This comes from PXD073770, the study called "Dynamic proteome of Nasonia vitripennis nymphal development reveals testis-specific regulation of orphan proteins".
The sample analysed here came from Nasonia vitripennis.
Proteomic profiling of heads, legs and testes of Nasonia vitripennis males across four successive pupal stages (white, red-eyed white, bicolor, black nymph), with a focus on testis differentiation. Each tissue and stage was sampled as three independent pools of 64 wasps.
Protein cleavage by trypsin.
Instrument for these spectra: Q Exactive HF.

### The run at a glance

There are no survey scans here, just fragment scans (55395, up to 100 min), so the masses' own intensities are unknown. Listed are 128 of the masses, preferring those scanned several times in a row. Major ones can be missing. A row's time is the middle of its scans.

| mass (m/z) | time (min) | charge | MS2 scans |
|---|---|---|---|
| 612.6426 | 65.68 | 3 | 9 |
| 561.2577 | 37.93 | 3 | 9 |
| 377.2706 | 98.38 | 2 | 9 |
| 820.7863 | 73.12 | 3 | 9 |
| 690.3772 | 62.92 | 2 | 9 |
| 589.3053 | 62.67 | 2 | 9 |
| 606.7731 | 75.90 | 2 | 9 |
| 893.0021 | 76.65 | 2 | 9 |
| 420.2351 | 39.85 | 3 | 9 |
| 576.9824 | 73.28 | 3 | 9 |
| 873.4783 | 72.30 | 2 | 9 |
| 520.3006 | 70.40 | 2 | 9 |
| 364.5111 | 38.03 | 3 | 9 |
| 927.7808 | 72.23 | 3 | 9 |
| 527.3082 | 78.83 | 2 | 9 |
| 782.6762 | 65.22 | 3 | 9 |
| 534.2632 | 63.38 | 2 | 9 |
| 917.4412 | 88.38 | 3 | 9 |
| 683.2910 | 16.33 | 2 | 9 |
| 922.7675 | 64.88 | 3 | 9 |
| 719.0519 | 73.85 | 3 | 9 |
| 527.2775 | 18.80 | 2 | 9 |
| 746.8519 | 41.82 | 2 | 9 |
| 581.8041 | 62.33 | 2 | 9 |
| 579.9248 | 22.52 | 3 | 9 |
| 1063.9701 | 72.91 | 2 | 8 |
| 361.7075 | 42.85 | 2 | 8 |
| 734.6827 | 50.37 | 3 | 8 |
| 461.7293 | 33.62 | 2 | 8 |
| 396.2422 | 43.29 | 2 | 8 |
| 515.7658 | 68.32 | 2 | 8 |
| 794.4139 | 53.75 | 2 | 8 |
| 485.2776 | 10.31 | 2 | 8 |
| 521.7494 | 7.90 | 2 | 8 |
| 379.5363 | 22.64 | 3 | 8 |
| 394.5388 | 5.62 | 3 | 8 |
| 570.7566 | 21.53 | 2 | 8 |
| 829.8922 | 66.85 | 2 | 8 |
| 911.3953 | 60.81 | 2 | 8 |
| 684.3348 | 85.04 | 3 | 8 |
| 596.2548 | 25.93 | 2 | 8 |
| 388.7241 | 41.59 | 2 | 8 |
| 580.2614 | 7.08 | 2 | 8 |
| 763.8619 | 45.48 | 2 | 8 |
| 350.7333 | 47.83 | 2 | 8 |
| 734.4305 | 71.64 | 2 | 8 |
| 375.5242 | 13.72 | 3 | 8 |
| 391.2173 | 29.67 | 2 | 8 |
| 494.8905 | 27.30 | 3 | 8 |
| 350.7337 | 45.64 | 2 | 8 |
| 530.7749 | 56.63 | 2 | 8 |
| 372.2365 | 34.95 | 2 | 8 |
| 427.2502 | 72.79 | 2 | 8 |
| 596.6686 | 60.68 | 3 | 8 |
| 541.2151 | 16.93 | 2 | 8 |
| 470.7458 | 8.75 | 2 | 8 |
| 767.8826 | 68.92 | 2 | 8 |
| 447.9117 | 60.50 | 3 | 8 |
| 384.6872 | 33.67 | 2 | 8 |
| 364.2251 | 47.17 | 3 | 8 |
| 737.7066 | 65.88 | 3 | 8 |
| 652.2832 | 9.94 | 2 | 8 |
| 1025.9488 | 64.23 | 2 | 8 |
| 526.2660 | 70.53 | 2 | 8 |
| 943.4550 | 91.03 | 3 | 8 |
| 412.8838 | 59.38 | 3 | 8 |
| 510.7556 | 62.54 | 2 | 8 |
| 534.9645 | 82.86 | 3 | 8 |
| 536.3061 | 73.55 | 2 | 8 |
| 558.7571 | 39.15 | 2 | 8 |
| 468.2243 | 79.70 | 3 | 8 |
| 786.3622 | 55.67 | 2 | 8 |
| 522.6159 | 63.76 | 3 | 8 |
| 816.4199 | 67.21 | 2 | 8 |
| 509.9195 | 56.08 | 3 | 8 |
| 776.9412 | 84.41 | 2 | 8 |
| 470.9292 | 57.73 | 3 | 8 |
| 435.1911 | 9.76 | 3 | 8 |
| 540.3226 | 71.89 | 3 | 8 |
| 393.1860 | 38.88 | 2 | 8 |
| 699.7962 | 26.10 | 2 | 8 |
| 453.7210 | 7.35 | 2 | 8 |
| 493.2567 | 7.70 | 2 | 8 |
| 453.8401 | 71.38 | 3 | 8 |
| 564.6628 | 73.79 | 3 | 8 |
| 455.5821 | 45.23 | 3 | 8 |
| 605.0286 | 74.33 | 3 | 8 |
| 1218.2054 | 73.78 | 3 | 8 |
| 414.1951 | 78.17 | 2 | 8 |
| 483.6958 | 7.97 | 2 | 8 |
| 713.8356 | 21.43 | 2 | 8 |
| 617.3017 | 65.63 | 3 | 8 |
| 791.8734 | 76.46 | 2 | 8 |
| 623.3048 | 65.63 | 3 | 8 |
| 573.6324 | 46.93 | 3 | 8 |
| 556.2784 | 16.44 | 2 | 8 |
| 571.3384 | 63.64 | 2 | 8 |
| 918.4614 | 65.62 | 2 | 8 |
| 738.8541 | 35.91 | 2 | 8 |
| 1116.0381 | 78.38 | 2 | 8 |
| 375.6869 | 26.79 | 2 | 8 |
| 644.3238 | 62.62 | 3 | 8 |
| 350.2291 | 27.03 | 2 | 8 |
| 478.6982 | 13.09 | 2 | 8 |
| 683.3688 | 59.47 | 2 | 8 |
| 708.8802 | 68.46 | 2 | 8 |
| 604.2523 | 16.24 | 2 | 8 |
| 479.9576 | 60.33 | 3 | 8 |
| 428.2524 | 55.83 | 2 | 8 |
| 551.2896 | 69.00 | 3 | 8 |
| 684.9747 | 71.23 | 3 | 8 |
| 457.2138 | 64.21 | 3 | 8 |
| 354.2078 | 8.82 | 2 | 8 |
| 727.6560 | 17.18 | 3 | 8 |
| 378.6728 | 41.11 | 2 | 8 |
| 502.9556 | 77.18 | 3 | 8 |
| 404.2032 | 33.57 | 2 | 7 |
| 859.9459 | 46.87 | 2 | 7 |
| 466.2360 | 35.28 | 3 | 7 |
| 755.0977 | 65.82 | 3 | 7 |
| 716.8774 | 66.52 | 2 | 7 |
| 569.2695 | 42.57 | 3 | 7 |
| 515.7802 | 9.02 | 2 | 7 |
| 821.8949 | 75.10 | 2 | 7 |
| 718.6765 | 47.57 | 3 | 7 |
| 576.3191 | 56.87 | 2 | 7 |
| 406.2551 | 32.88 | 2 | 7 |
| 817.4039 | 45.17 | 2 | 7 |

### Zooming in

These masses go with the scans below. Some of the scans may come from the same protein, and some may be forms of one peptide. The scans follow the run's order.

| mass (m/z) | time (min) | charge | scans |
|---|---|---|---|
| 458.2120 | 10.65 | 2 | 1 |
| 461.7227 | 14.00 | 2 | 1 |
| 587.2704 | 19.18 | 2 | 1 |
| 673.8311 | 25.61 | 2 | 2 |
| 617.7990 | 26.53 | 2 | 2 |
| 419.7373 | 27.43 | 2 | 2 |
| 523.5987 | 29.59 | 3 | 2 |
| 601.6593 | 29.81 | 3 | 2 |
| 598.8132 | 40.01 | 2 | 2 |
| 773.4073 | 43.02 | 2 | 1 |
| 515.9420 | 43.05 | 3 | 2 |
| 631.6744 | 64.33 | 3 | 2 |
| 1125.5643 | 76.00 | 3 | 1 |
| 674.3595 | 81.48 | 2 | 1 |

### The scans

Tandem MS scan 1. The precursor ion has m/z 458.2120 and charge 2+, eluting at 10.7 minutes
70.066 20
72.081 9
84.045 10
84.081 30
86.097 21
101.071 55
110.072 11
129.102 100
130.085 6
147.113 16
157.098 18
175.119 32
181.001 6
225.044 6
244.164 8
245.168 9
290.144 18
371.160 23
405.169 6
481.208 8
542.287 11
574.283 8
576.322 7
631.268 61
Peptide: GVQPEDDR
Estimated confidence: 99%
Other contenders: none
Peak assignments: 175.119 y1, 290.144 y2, 405.169 y3, 631.268 y5, 157.098 b2, 371.160 y6-H2O 2+, 129.102 a2, 70.066 Imm-P, 72.081 Imm-V, 84.045 Imm-E-H2O, 101.071 Imm-Q

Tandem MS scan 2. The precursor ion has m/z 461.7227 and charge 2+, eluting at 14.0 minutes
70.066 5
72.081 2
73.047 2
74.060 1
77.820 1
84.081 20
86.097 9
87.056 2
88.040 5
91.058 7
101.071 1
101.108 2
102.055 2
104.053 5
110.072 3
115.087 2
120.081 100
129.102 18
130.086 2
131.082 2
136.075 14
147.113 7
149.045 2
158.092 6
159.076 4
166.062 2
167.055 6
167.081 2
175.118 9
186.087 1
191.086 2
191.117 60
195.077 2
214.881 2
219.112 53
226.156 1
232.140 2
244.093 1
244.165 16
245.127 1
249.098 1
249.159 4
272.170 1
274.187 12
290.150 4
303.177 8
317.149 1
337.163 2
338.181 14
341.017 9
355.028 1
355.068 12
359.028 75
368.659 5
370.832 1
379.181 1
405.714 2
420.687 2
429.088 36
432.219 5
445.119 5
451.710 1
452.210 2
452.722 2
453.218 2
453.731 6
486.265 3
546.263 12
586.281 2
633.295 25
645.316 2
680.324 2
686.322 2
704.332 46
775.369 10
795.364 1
Peptide: FAASNEAGR
Estimated confidence: 99%
Other contenders: none
Peak assignments: 175.118 y1, 232.140 y2, 303.177 y3, 432.219 y4, 546.263 y5, 633.295 y6, 317.149 y6 2+, 704.332 y7, 775.369 y8, 219.112 b2, 290.150 b3, 158.092 y1-NH3, 686.322 y7-H2O, 379.181 y8-H2O 2+, 191.117 a2, 131.082 int AS-CO, 159.076 int AS, 244.093 int NE, 87.056 Imm-N, 102.055 Imm-E, 120.081 Imm-F

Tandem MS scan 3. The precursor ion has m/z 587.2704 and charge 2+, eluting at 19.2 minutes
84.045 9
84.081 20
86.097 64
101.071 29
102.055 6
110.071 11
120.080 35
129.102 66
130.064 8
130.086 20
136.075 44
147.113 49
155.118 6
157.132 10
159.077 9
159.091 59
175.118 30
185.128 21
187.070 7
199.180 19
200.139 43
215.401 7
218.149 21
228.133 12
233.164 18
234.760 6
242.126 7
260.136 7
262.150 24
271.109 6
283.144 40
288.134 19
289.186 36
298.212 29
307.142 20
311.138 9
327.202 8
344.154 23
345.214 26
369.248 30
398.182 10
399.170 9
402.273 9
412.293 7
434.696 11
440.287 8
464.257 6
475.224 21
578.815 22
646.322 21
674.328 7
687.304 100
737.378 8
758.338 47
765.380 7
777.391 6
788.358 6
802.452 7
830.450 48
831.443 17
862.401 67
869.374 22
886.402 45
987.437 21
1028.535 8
Peptide: WTQAPDNGER
Estimated confidence: 99%
Other contenders: none
Peak assignments: 175.118 y1, 475.224 y4, 687.304 y6, 344.154 y6 2+, 758.338 y7, 886.402 y8, 987.437 y9, 288.134 b2, 869.374 y8-NH3, 434.696 y8-H2O 2+, 398.182 b3-H2O, 399.170 b3-NH3, 260.136 a2, 84.045 Imm-E-H2O, 101.071 Imm-Q, 102.055 Imm-E, 159.091 Imm-W

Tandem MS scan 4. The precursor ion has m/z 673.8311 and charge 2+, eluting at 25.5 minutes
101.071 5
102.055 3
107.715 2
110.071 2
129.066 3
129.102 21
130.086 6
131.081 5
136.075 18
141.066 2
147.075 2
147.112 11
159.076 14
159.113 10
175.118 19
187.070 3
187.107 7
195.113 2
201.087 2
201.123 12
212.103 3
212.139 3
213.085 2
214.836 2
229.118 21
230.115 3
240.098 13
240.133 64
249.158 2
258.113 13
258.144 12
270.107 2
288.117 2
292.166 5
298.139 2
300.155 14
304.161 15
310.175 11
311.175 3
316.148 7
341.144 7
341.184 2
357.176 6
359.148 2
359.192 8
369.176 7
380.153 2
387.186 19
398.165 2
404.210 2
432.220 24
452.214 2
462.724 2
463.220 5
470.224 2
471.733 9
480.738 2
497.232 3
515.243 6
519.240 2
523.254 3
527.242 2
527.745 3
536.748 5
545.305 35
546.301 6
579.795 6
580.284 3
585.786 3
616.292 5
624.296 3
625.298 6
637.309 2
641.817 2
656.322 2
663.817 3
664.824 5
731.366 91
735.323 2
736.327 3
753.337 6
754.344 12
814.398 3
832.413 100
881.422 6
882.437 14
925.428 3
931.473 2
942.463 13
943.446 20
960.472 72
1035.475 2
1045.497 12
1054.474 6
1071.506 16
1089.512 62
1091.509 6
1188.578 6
Peptide: ASVEQTGELQER
Estimated confidence: 99%
Other contenders: none
Peak assignments: 175.118 y1, 304.161 y2, 432.220 y3, 545.305 y4, 731.366 y6, 832.413 y7, 960.472 y8, 480.738 y8 2+, 1089.512 y9, 1188.578 y10, 159.076 b2, 258.144 b3, 387.186 b4, 515.243 b5, 616.292 b6, 814.398 y7-H2O, 942.463 y8-H2O, 943.446 y8-NH3, 471.733 y8-H2O 2+, 1071.506 y9-H2O, 536.748 y9-NH3 2+, 585.786 y10-H2O 2+, 141.066 b2-H2O, 240.133 b3-H2O, 369.176 b4-H2O, 497.232 b5-H2O, 131.081 a2, 359.192 a4, 664.824 parent-H2O 2+, 159.113 int SV-CO, 187.107 int SV, 201.123 int VE-CO, 229.118 int VE, 270.107 int TGE-H2O, 288.117 int TGE, 298.139 int SVE-H2O, 316.148 int SVE, 357.176 int VEQ, 101.071 Imm-Q, 102.055 Imm-E
Further peaks fit a co-eluting peptide: ADLYKEGQEYK [z=2] - 147.112 y1, 187.070 b2, 300.155 b3, 310.175 y2, 463.220 b4, 624.296 y5, 753.337 y6

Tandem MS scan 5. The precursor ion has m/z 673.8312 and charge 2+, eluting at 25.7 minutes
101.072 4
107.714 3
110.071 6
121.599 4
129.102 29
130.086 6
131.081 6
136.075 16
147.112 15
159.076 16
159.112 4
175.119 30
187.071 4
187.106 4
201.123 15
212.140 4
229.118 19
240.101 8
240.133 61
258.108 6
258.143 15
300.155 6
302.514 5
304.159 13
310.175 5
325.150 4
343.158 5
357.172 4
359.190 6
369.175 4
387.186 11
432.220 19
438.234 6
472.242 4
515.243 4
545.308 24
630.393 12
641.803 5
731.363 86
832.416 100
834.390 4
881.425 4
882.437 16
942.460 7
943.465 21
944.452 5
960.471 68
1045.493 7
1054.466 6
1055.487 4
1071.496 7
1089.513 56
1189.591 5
The same precursor as scan 4 and at about the same time. Shared peaks include that scan's y1, y2, y3, y4, y6, y7, y8 and y9.
Peptide: ASVEQTGELQER
Estimated confidence: 99%
Other contenders: none
Peak assignments: 175.119 y1, 304.159 y2, 432.220 y3, 545.308 y4, 731.363 y6, 832.416 y7, 960.471 y8, 1089.513 y9, 159.076 b2, 258.143 b3, 387.186 b4, 515.243 b5, 942.460 y8-H2O, 1071.496 y9-H2O, 240.133 b3-H2O, 369.175 b4-H2O, 131.081 a2, 359.190 a4, 159.112 int SV-CO, 187.071 int GE, 187.106 int SV, 201.123 int VE-CO, 229.118 int VE, 258.108 int EQ, 300.155 int GEL, 101.072 Imm-Q

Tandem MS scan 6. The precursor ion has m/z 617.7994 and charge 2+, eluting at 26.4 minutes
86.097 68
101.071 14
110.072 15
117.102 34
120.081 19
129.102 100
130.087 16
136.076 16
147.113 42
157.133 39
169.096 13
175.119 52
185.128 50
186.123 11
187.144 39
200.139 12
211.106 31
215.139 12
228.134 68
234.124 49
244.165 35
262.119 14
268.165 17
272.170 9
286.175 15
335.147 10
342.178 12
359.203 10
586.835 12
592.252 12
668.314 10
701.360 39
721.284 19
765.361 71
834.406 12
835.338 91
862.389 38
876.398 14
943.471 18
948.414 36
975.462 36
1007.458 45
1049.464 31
Peptide: VQNQPWTM(ox)SK
Estimated confidence: 99%
Other contenders: none
Peak assignments: 147.113 y1, 668.314 y5, 765.361 y6, 1007.458 y8, 228.134 b2, 342.178 b3, 129.102 y1-H2O, 130.087 y1-NH3, 701.360 y6-CH4SO, 876.398 y7-NH3, 211.106 b2-NH3, 200.139 a2, 101.071 Imm-Q

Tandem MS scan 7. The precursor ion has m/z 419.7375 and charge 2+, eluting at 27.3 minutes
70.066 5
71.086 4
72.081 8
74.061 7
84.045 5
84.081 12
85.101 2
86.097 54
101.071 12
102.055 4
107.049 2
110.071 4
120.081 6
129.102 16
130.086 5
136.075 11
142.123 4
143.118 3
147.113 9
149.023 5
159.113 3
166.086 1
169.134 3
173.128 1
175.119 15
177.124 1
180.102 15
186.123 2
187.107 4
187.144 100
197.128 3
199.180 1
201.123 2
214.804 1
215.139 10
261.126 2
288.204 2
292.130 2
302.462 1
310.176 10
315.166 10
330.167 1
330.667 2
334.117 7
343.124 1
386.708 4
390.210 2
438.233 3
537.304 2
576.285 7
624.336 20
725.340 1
Peptide: TISVQYK
Estimated confidence: 99%
Other contenders: none
Peak assignments: 147.113 y1, 310.176 y2, 438.233 y3, 537.304 y4, 624.336 y5, 215.139 b2, 129.102 y1-H2O, 130.086 y1-NH3, 197.128 b2-H2O, 74.061 a1, 187.144 a2, 159.113 int SV-CO, 173.128 int IS-CO, 187.107 int SV, 201.123 int IS, 292.130 int QY, 315.166 int SVQ, 72.081 Imm-V, 84.045 Imm-Q-NH3, 84.081 Imm-K-NH3, 86.097 Imm-L/I, 101.071 Imm-Q, 136.075 Imm-Y

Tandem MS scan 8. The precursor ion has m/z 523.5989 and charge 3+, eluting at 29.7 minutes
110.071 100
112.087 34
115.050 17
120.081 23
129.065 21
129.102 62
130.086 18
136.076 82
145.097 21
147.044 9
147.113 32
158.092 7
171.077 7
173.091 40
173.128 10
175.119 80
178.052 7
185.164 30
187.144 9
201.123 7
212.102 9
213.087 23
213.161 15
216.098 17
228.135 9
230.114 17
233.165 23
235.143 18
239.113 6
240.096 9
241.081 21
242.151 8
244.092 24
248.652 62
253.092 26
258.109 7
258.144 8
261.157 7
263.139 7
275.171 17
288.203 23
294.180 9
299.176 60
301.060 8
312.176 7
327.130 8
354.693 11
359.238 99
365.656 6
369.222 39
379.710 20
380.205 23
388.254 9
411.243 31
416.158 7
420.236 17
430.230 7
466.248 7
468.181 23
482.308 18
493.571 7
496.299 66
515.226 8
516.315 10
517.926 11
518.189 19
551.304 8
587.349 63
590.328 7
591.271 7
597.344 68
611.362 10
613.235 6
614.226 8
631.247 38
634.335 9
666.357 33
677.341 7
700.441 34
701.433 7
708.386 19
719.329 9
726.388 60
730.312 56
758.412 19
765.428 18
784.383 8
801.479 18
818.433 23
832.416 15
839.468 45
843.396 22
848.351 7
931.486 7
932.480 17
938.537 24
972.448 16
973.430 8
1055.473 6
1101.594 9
Peptide: TNDHYVIETHALR
Estimated confidence: 99%
Other contenders: none
Peak assignments: 175.119 y1, 288.203 y2, 359.238 y3, 496.299 y4, 248.652 y4 2+, 597.344 y5, 299.176 y5 2+, 726.388 y6, 839.468 y7, 420.236 y7 2+, 938.537 y8, 1101.594 y9, 551.304 y9 2+, 677.341 y11 2+, 216.098 b2, 468.181 b4, 631.247 b5, 730.312 b6, 365.656 b6 2+, 843.396 b7, 972.448 b8, 158.092 y1-NH3, 708.386 y6-H2O, 354.693 y6-H2O 2+, 613.235 b5-H2O, 614.226 b5-NH3, 1055.473 b9-H2O, 517.926 parent-NH3 3+, 185.164 int VI-CO, 213.161 int VI, 235.143 int YV-CO, 239.113 int TH, 253.092 int DH, 263.139 int YV, 416.158 int DHY, 515.226 int DHYV, 110.071 Imm-H, 112.087 Imm-R-NH3, 136.076 Imm-Y

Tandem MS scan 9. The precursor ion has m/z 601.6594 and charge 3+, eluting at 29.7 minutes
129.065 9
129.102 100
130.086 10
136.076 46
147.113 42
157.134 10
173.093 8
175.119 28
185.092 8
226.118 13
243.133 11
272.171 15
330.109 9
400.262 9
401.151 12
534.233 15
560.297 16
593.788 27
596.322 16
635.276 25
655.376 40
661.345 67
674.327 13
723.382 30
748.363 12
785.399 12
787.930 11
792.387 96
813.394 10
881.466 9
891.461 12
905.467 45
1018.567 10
Peptide: QTKPVGSSILMTC(cam)KPR
Estimated confidence: 99%
Other contenders: none
Peak assignments: 175.119 y1, 272.171 y2, 400.262 y3, 560.297 y4, 661.345 y5, 792.387 y6, 905.467 y7, 723.382 y13 2+, 881.466 b9-NH3

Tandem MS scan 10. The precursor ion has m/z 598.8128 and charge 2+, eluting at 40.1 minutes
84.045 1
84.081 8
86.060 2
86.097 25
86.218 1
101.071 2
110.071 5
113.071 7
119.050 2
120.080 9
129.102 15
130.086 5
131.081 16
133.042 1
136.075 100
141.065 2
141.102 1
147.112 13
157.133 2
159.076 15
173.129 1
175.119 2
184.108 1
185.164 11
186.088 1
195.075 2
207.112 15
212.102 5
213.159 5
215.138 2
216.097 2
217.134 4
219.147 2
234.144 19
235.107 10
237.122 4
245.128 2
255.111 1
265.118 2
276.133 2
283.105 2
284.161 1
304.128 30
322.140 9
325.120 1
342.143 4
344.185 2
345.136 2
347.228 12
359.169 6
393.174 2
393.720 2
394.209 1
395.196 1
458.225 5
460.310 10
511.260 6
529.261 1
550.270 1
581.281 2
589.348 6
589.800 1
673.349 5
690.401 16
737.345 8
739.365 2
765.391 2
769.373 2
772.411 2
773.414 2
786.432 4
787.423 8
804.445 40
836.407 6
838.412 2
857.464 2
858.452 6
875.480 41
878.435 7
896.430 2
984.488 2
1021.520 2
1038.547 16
Peptide: GTYANTELLSK
Estimated confidence: 99%
Other contenders: none
Peak assignments: 147.112 y1, 234.144 y2, 347.228 y3, 460.310 y4, 589.348 y5, 690.401 y6, 804.445 y7, 875.480 y8, 1038.547 y9, 159.076 b2, 322.140 b3, 393.174 b4, 129.102 y1-H2O, 130.086 y1-NH3, 786.432 y7-H2O, 787.423 y7-NH3, 393.720 y7-H2O 2+, 394.209 y7-NH3 2+, 857.464 y8-H2O, 858.452 y8-NH3, 1021.520 y9-NH3, 511.260 y9-NH3 2+, 141.065 b2-H2O, 304.128 b3-H2O, 131.081 a2, 589.800 parent-H2O 2+, 186.088 int AN, 207.112 int YA-CO, 216.097 int NT, 235.107 int YA, 237.122 int TY-CO, 265.118 int TY, 458.225 int NTEL, 84.045 Imm-E-H2O, 84.081 Imm-K-NH3, 86.097 Imm-L/I, 136.075 Imm-Y

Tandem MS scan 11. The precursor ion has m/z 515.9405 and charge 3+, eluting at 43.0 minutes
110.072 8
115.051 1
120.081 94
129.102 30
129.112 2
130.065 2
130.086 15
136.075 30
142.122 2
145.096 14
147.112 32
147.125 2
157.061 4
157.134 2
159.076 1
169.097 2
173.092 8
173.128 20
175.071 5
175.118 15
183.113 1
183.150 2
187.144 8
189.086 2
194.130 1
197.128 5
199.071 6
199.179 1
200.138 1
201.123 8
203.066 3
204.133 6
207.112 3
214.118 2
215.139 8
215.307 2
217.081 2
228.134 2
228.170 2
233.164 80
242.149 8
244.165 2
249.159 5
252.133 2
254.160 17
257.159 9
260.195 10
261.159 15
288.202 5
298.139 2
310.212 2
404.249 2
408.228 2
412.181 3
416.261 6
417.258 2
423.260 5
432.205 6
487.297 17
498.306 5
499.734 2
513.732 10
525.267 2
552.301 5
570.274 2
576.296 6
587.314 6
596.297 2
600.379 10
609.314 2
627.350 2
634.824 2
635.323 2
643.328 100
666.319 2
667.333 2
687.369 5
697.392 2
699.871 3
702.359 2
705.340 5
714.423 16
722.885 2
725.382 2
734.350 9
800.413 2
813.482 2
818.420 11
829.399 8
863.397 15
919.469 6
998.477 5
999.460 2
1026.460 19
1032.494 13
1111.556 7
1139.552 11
Peptide: FLPRPGPNDEYIK
Estimated confidence: 99%
Other contenders: none
Peak assignments: 147.112 y1, 260.195 y2, 423.260 y3, 552.301 y4, 667.333 y5, 1032.494 y9, 643.328 y11 2+, 699.871 y12 2+, 261.159 b2, 129.102 y1-H2O, 130.086 y1-NH3, 233.164 a2, 252.133 int PGP, 254.160 int PR, 120.081 Imm-F, 129.112 Imm-R, 136.075 Imm-Y
Further peaks fit a co-eluting peptide: ESVNLAQIR [z=2] - 175.118 y1, 217.081 b2, 288.202 y2, 416.261 y3, 487.297 y4, 600.379 y5, 714.423 y6

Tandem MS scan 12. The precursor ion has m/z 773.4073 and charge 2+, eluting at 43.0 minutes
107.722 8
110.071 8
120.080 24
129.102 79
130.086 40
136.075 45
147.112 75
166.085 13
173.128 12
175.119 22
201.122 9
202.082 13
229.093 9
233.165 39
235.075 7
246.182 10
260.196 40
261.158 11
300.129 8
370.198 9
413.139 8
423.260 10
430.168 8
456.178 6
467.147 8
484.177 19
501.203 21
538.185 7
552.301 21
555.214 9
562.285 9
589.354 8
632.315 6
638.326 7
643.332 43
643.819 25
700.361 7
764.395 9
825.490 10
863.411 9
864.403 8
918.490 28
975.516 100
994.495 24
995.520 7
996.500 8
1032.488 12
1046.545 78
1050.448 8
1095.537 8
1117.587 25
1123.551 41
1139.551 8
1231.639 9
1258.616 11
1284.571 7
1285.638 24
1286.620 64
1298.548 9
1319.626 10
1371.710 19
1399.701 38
Same neutral mass as scan 11, in a different charge state and at about the same time. Shared peaks include scan 11's b2, y1, y2, y3, y4, y9 and y11 2+.
Peptide: FLPRPGPNDEYIK
Estimated confidence: 99%
Other contenders: none
Peak assignments: 147.112 y1, 260.196 y2, 423.260 y3, 552.301 y4, 1032.488 y9, 1285.638 y11, 643.332 y11 2+, 261.158 b2, 994.495 b9, 1123.551 b10, 562.285 b10 2+, 1286.620 b11, 643.819 b11 2+, 1399.701 b12, 700.361 b12 2+, 129.102 y1-H2O, 130.086 y1-NH3, 233.165 a2, 1258.616 a11, 1371.710 a12, 764.395 parent-H2O 2+, 120.080 Imm-F, 136.075 Imm-Y
Further peaks fit a co-eluting peptide: NSNNAAGPTMTEIVK [z=2] - 202.082 b2, 246.182 y2, 430.168 b4, 501.203 b5, 589.354 y5, 918.490 y8, 975.516 y9, 1117.587 y11, 1231.639 y12

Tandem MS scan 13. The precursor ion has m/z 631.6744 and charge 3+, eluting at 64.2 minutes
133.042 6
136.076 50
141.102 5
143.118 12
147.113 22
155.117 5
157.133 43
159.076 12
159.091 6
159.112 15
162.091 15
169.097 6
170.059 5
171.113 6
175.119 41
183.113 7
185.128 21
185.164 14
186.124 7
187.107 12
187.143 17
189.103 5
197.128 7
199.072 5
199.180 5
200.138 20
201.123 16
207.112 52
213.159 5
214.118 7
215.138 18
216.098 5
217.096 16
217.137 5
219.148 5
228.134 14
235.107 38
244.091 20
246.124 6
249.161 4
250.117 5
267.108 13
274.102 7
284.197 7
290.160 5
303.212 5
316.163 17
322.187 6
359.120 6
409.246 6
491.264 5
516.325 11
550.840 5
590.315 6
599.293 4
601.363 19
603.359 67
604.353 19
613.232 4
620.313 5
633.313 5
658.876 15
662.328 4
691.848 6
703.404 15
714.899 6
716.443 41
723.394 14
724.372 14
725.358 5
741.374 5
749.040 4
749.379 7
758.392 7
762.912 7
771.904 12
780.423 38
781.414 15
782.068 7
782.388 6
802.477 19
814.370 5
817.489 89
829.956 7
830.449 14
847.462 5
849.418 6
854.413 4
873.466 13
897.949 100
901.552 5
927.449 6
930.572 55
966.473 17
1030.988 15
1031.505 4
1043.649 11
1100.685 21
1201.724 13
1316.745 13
Peptide: FSVNEDTGLLTISNVKR
Estimated confidence: 99%
Other contenders: none
Peak assignments: 175.119 y1, 303.212 y2, 516.325 y4, 603.359 y5, 716.443 y6, 817.489 y7, 409.246 y7 2+, 930.572 y8, 1043.649 y9, 1100.685 y10, 550.840 y10 2+, 1201.724 y11, 601.363 y11 2+, 1316.745 y12, 658.876 y12 2+, 723.394 y13 2+, 780.423 y14 2+, 829.956 y15 2+, 873.466 y16 2+, 235.107 b2, 714.899 y13-NH3 2+, 771.904 y14-NH3 2+, 217.096 b2-H2O, 316.163 b3-H2O, 207.112 a2, 143.118 int GL-CO, 159.076 int TG, 159.112 int SV-CO, 169.097 int SV-H2O, 171.113 int GL, 183.113 int IS-H2O, 186.124 int VN-CO, 187.107 int SV, 187.143 int LT-CO, 197.128 int LT-H2O, 201.123 int IS, 214.118 int VN, 215.138 int LT, 216.098 int NE-CO, 244.091 int NE, 274.102 int DTG, 284.197 int GLL, 359.120 int NED

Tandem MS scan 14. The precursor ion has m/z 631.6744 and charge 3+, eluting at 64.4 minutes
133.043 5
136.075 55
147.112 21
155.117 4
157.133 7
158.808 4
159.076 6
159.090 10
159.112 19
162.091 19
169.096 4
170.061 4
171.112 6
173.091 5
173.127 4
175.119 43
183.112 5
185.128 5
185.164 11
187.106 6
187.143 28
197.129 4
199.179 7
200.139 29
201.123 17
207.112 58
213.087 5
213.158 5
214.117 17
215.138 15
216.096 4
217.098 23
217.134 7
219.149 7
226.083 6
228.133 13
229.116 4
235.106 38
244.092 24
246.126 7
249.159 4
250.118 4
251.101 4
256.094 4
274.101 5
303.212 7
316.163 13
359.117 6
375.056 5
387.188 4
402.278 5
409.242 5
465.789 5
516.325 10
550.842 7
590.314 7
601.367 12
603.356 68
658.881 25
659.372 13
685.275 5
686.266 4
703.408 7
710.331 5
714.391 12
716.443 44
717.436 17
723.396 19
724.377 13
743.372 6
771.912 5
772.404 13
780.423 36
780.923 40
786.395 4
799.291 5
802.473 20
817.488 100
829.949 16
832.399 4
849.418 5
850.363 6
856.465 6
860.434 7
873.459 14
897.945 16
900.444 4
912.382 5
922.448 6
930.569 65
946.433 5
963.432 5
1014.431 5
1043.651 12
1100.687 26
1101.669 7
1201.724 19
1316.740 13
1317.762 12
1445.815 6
Same precursor as scan 13 and at about the same time. Recurring here: scan 13's y11, y11 2+, y12, y12 2+, y13 2+, y14 2+, y15 2+ and y16 2+.
Peptide: FSVNEDTGLLTISNVKR
Estimated confidence: 99%
Other contenders: none
Peak assignments: 175.119 y1, 303.212 y2, 402.278 y3, 516.325 y4, 603.356 y5, 716.443 y6, 817.488 y7, 409.242 y7 2+, 930.569 y8, 465.789 y8 2+, 1043.651 y9, 1100.687 y10, 550.842 y10 2+, 1201.724 y11, 601.367 y11 2+, 1316.740 y12, 658.881 y12 2+, 1445.815 y13, 723.396 y13 2+, 780.423 y14 2+, 829.949 y15 2+, 873.459 y16 2+, 235.106 b2, 850.363 b8, 963.432 b9, 714.391 y13-H2O 2+, 771.912 y14-NH3 2+, 217.098 b2-H2O, 316.163 b3-H2O, 946.433 b9-NH3, 207.112 a2, 159.076 int TG, 159.112 int SV-CO, 169.096 int SV-H2O, 171.112 int GL, 173.127 int IS-CO, 183.112 int IS-H2O, 187.106 int SV, 187.143 int LT-CO, 197.129 int LT-H2O, 201.123 int IS, 214.117 int VN, 215.138 int LT, 216.096 int NE-CO, 226.083 int NE-H2O, 244.092 int NE, 256.094 int DTG-H2O, 274.101 int DTG, 359.117 int NED, 387.188 int DTGL, 780.923 y14 2+ isotope

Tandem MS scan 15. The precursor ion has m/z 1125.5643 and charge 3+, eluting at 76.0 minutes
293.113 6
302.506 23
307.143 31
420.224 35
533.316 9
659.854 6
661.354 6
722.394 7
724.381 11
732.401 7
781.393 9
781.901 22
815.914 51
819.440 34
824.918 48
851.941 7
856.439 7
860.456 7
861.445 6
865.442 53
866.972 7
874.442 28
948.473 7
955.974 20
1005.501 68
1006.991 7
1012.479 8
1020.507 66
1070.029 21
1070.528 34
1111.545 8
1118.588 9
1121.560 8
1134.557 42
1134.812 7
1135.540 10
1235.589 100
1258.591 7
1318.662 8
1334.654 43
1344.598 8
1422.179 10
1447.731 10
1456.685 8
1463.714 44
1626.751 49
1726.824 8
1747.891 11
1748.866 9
Peptide: VEVHTRPSIVEAENSVYEVTEGESAQILC(cam)K selected as M+1
Estimated confidence: 99%
Other contenders: none
Peak assignments: 307.143 y2, 420.224 y3, 533.316 y4, 661.354 y5, 732.401 y6, 948.473 y8, 1005.501 y9, 1134.557 y10, 1235.589 y11, 1334.654 y12, 1463.714 y13, 1626.751 y14, 722.394 b6, 819.440 b7, 659.854 b12 2+, 1447.731 b13, 724.381 b13 2+, 781.393 b14 2+, 824.918 b15 2+, 1747.891 b16, 874.442 b16 2+, 955.974 b17 2+, 1020.507 b18 2+, 1070.029 b19 2+, 815.914 b15-H2O 2+, 865.442 b16-H2O 2+, 1111.545 b20-H2O 2+, 293.113 int YE, 781.901 b14 2+ isotope, 1070.528 b19 2+ isotope

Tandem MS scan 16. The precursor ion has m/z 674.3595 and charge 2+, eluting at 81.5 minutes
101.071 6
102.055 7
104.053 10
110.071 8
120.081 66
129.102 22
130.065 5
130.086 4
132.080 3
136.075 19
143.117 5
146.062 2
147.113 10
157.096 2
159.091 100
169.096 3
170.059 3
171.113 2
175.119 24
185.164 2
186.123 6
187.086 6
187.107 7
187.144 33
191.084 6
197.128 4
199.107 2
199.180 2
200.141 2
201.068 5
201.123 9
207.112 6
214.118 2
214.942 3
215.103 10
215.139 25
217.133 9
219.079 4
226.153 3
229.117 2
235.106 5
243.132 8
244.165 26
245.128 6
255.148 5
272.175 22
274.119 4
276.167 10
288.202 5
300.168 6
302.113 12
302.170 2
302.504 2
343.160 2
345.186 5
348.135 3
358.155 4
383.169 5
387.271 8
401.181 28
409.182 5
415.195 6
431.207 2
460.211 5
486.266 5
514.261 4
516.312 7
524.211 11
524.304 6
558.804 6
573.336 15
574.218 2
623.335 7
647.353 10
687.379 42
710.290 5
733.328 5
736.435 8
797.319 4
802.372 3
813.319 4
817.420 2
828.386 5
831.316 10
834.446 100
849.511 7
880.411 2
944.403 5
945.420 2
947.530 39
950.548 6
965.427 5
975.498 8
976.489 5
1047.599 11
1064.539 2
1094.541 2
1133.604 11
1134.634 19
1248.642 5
Peptide: VDWLFNGEVIR
Estimated confidence: 99%
Other contenders: none
Peak assignments: 175.119 y1, 288.202 y2, 387.271 y3, 516.312 y4, 573.336 y5, 687.379 y6, 834.446 y7, 947.530 y8, 1133.604 y9, 1248.642 y10, 215.103 b2, 401.181 b3, 514.261 b4, 817.420 y7-NH3, 558.804 y9-NH3 2+, 383.169 b3-H2O, 944.403 b8-NH3, 187.107 a2, 201.123 int EV-CO, 229.117 int EV, 272.175 int WL-CO, 274.119 int DW-CO, 300.168 int WL, 302.113 int DW, 415.195 int DWL, 102.055 Imm-E, 120.081 Imm-F, 159.091 Imm-W

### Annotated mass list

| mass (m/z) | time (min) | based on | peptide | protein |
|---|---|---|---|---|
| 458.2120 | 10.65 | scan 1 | GVQPEDDR | Fasciclin-2 (A0A7M7TBK5) |
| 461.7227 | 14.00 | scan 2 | FAASNEAGR | Fasciclin-2 (A0A7M7TBK5) |
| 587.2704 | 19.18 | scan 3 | WTQAPDNGER | Fasciclin-2 (A0A7M7TBK5) |
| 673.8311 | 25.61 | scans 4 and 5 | ASVEQTGELQER | Fasciclin-2 (A0A7M7TBK5) |
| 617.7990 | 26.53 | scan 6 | VQNQPWTM(ox)SK | Fasciclin-2 (A0A7M7TBK5) |
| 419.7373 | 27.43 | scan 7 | TISVQYK | Fasciclin-2 (A0A7M7TBK5) |
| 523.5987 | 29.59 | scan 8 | TNDHYVIETHALR | Fasciclin-2 (A0A7M7TBK5) |
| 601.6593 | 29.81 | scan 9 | QTKPVGSSILMTC(cam)KPR | Fasciclin-2 (A0A7M7TBK5) |
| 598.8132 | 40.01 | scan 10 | GTYANTELLSK | Fasciclin-2 (A0A7M7TBK5) |
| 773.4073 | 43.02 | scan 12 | FLPRPGPNDEYIK | Fasciclin-2 (A0A7M7TBK5) |
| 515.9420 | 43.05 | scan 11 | FLPRPGPNDEYIK | Fasciclin-2 (A0A7M7TBK5) |
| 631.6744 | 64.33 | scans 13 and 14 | FSVNEDTGLLTISNVKR | Fasciclin-2 (A0A7M7TBK5) |
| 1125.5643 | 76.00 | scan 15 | VEVHTRPSIVEAENSVYEVTEGESAQILC(cam)K selected as M+1 | Fasciclin-2 (A0A7M7TBK5) |
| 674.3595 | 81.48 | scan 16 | VDWLFNGEVIR | Fasciclin-2 (A0A7M7TBK5) |

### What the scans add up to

- Scans 1, 2, 3, 4, 5, 6, 7, 8, 9, 10, 11, 12, 13, 14, 15 and 16: 13 peptides of Fasciclin-2 (A0A7M7TBK5). These scans cover residues 69-84, 156-166, 207-230, 246-257, 261-290, 316-332, 405-412, 594-610, 637-645, 667-679 and 690-699 of its 927 residues.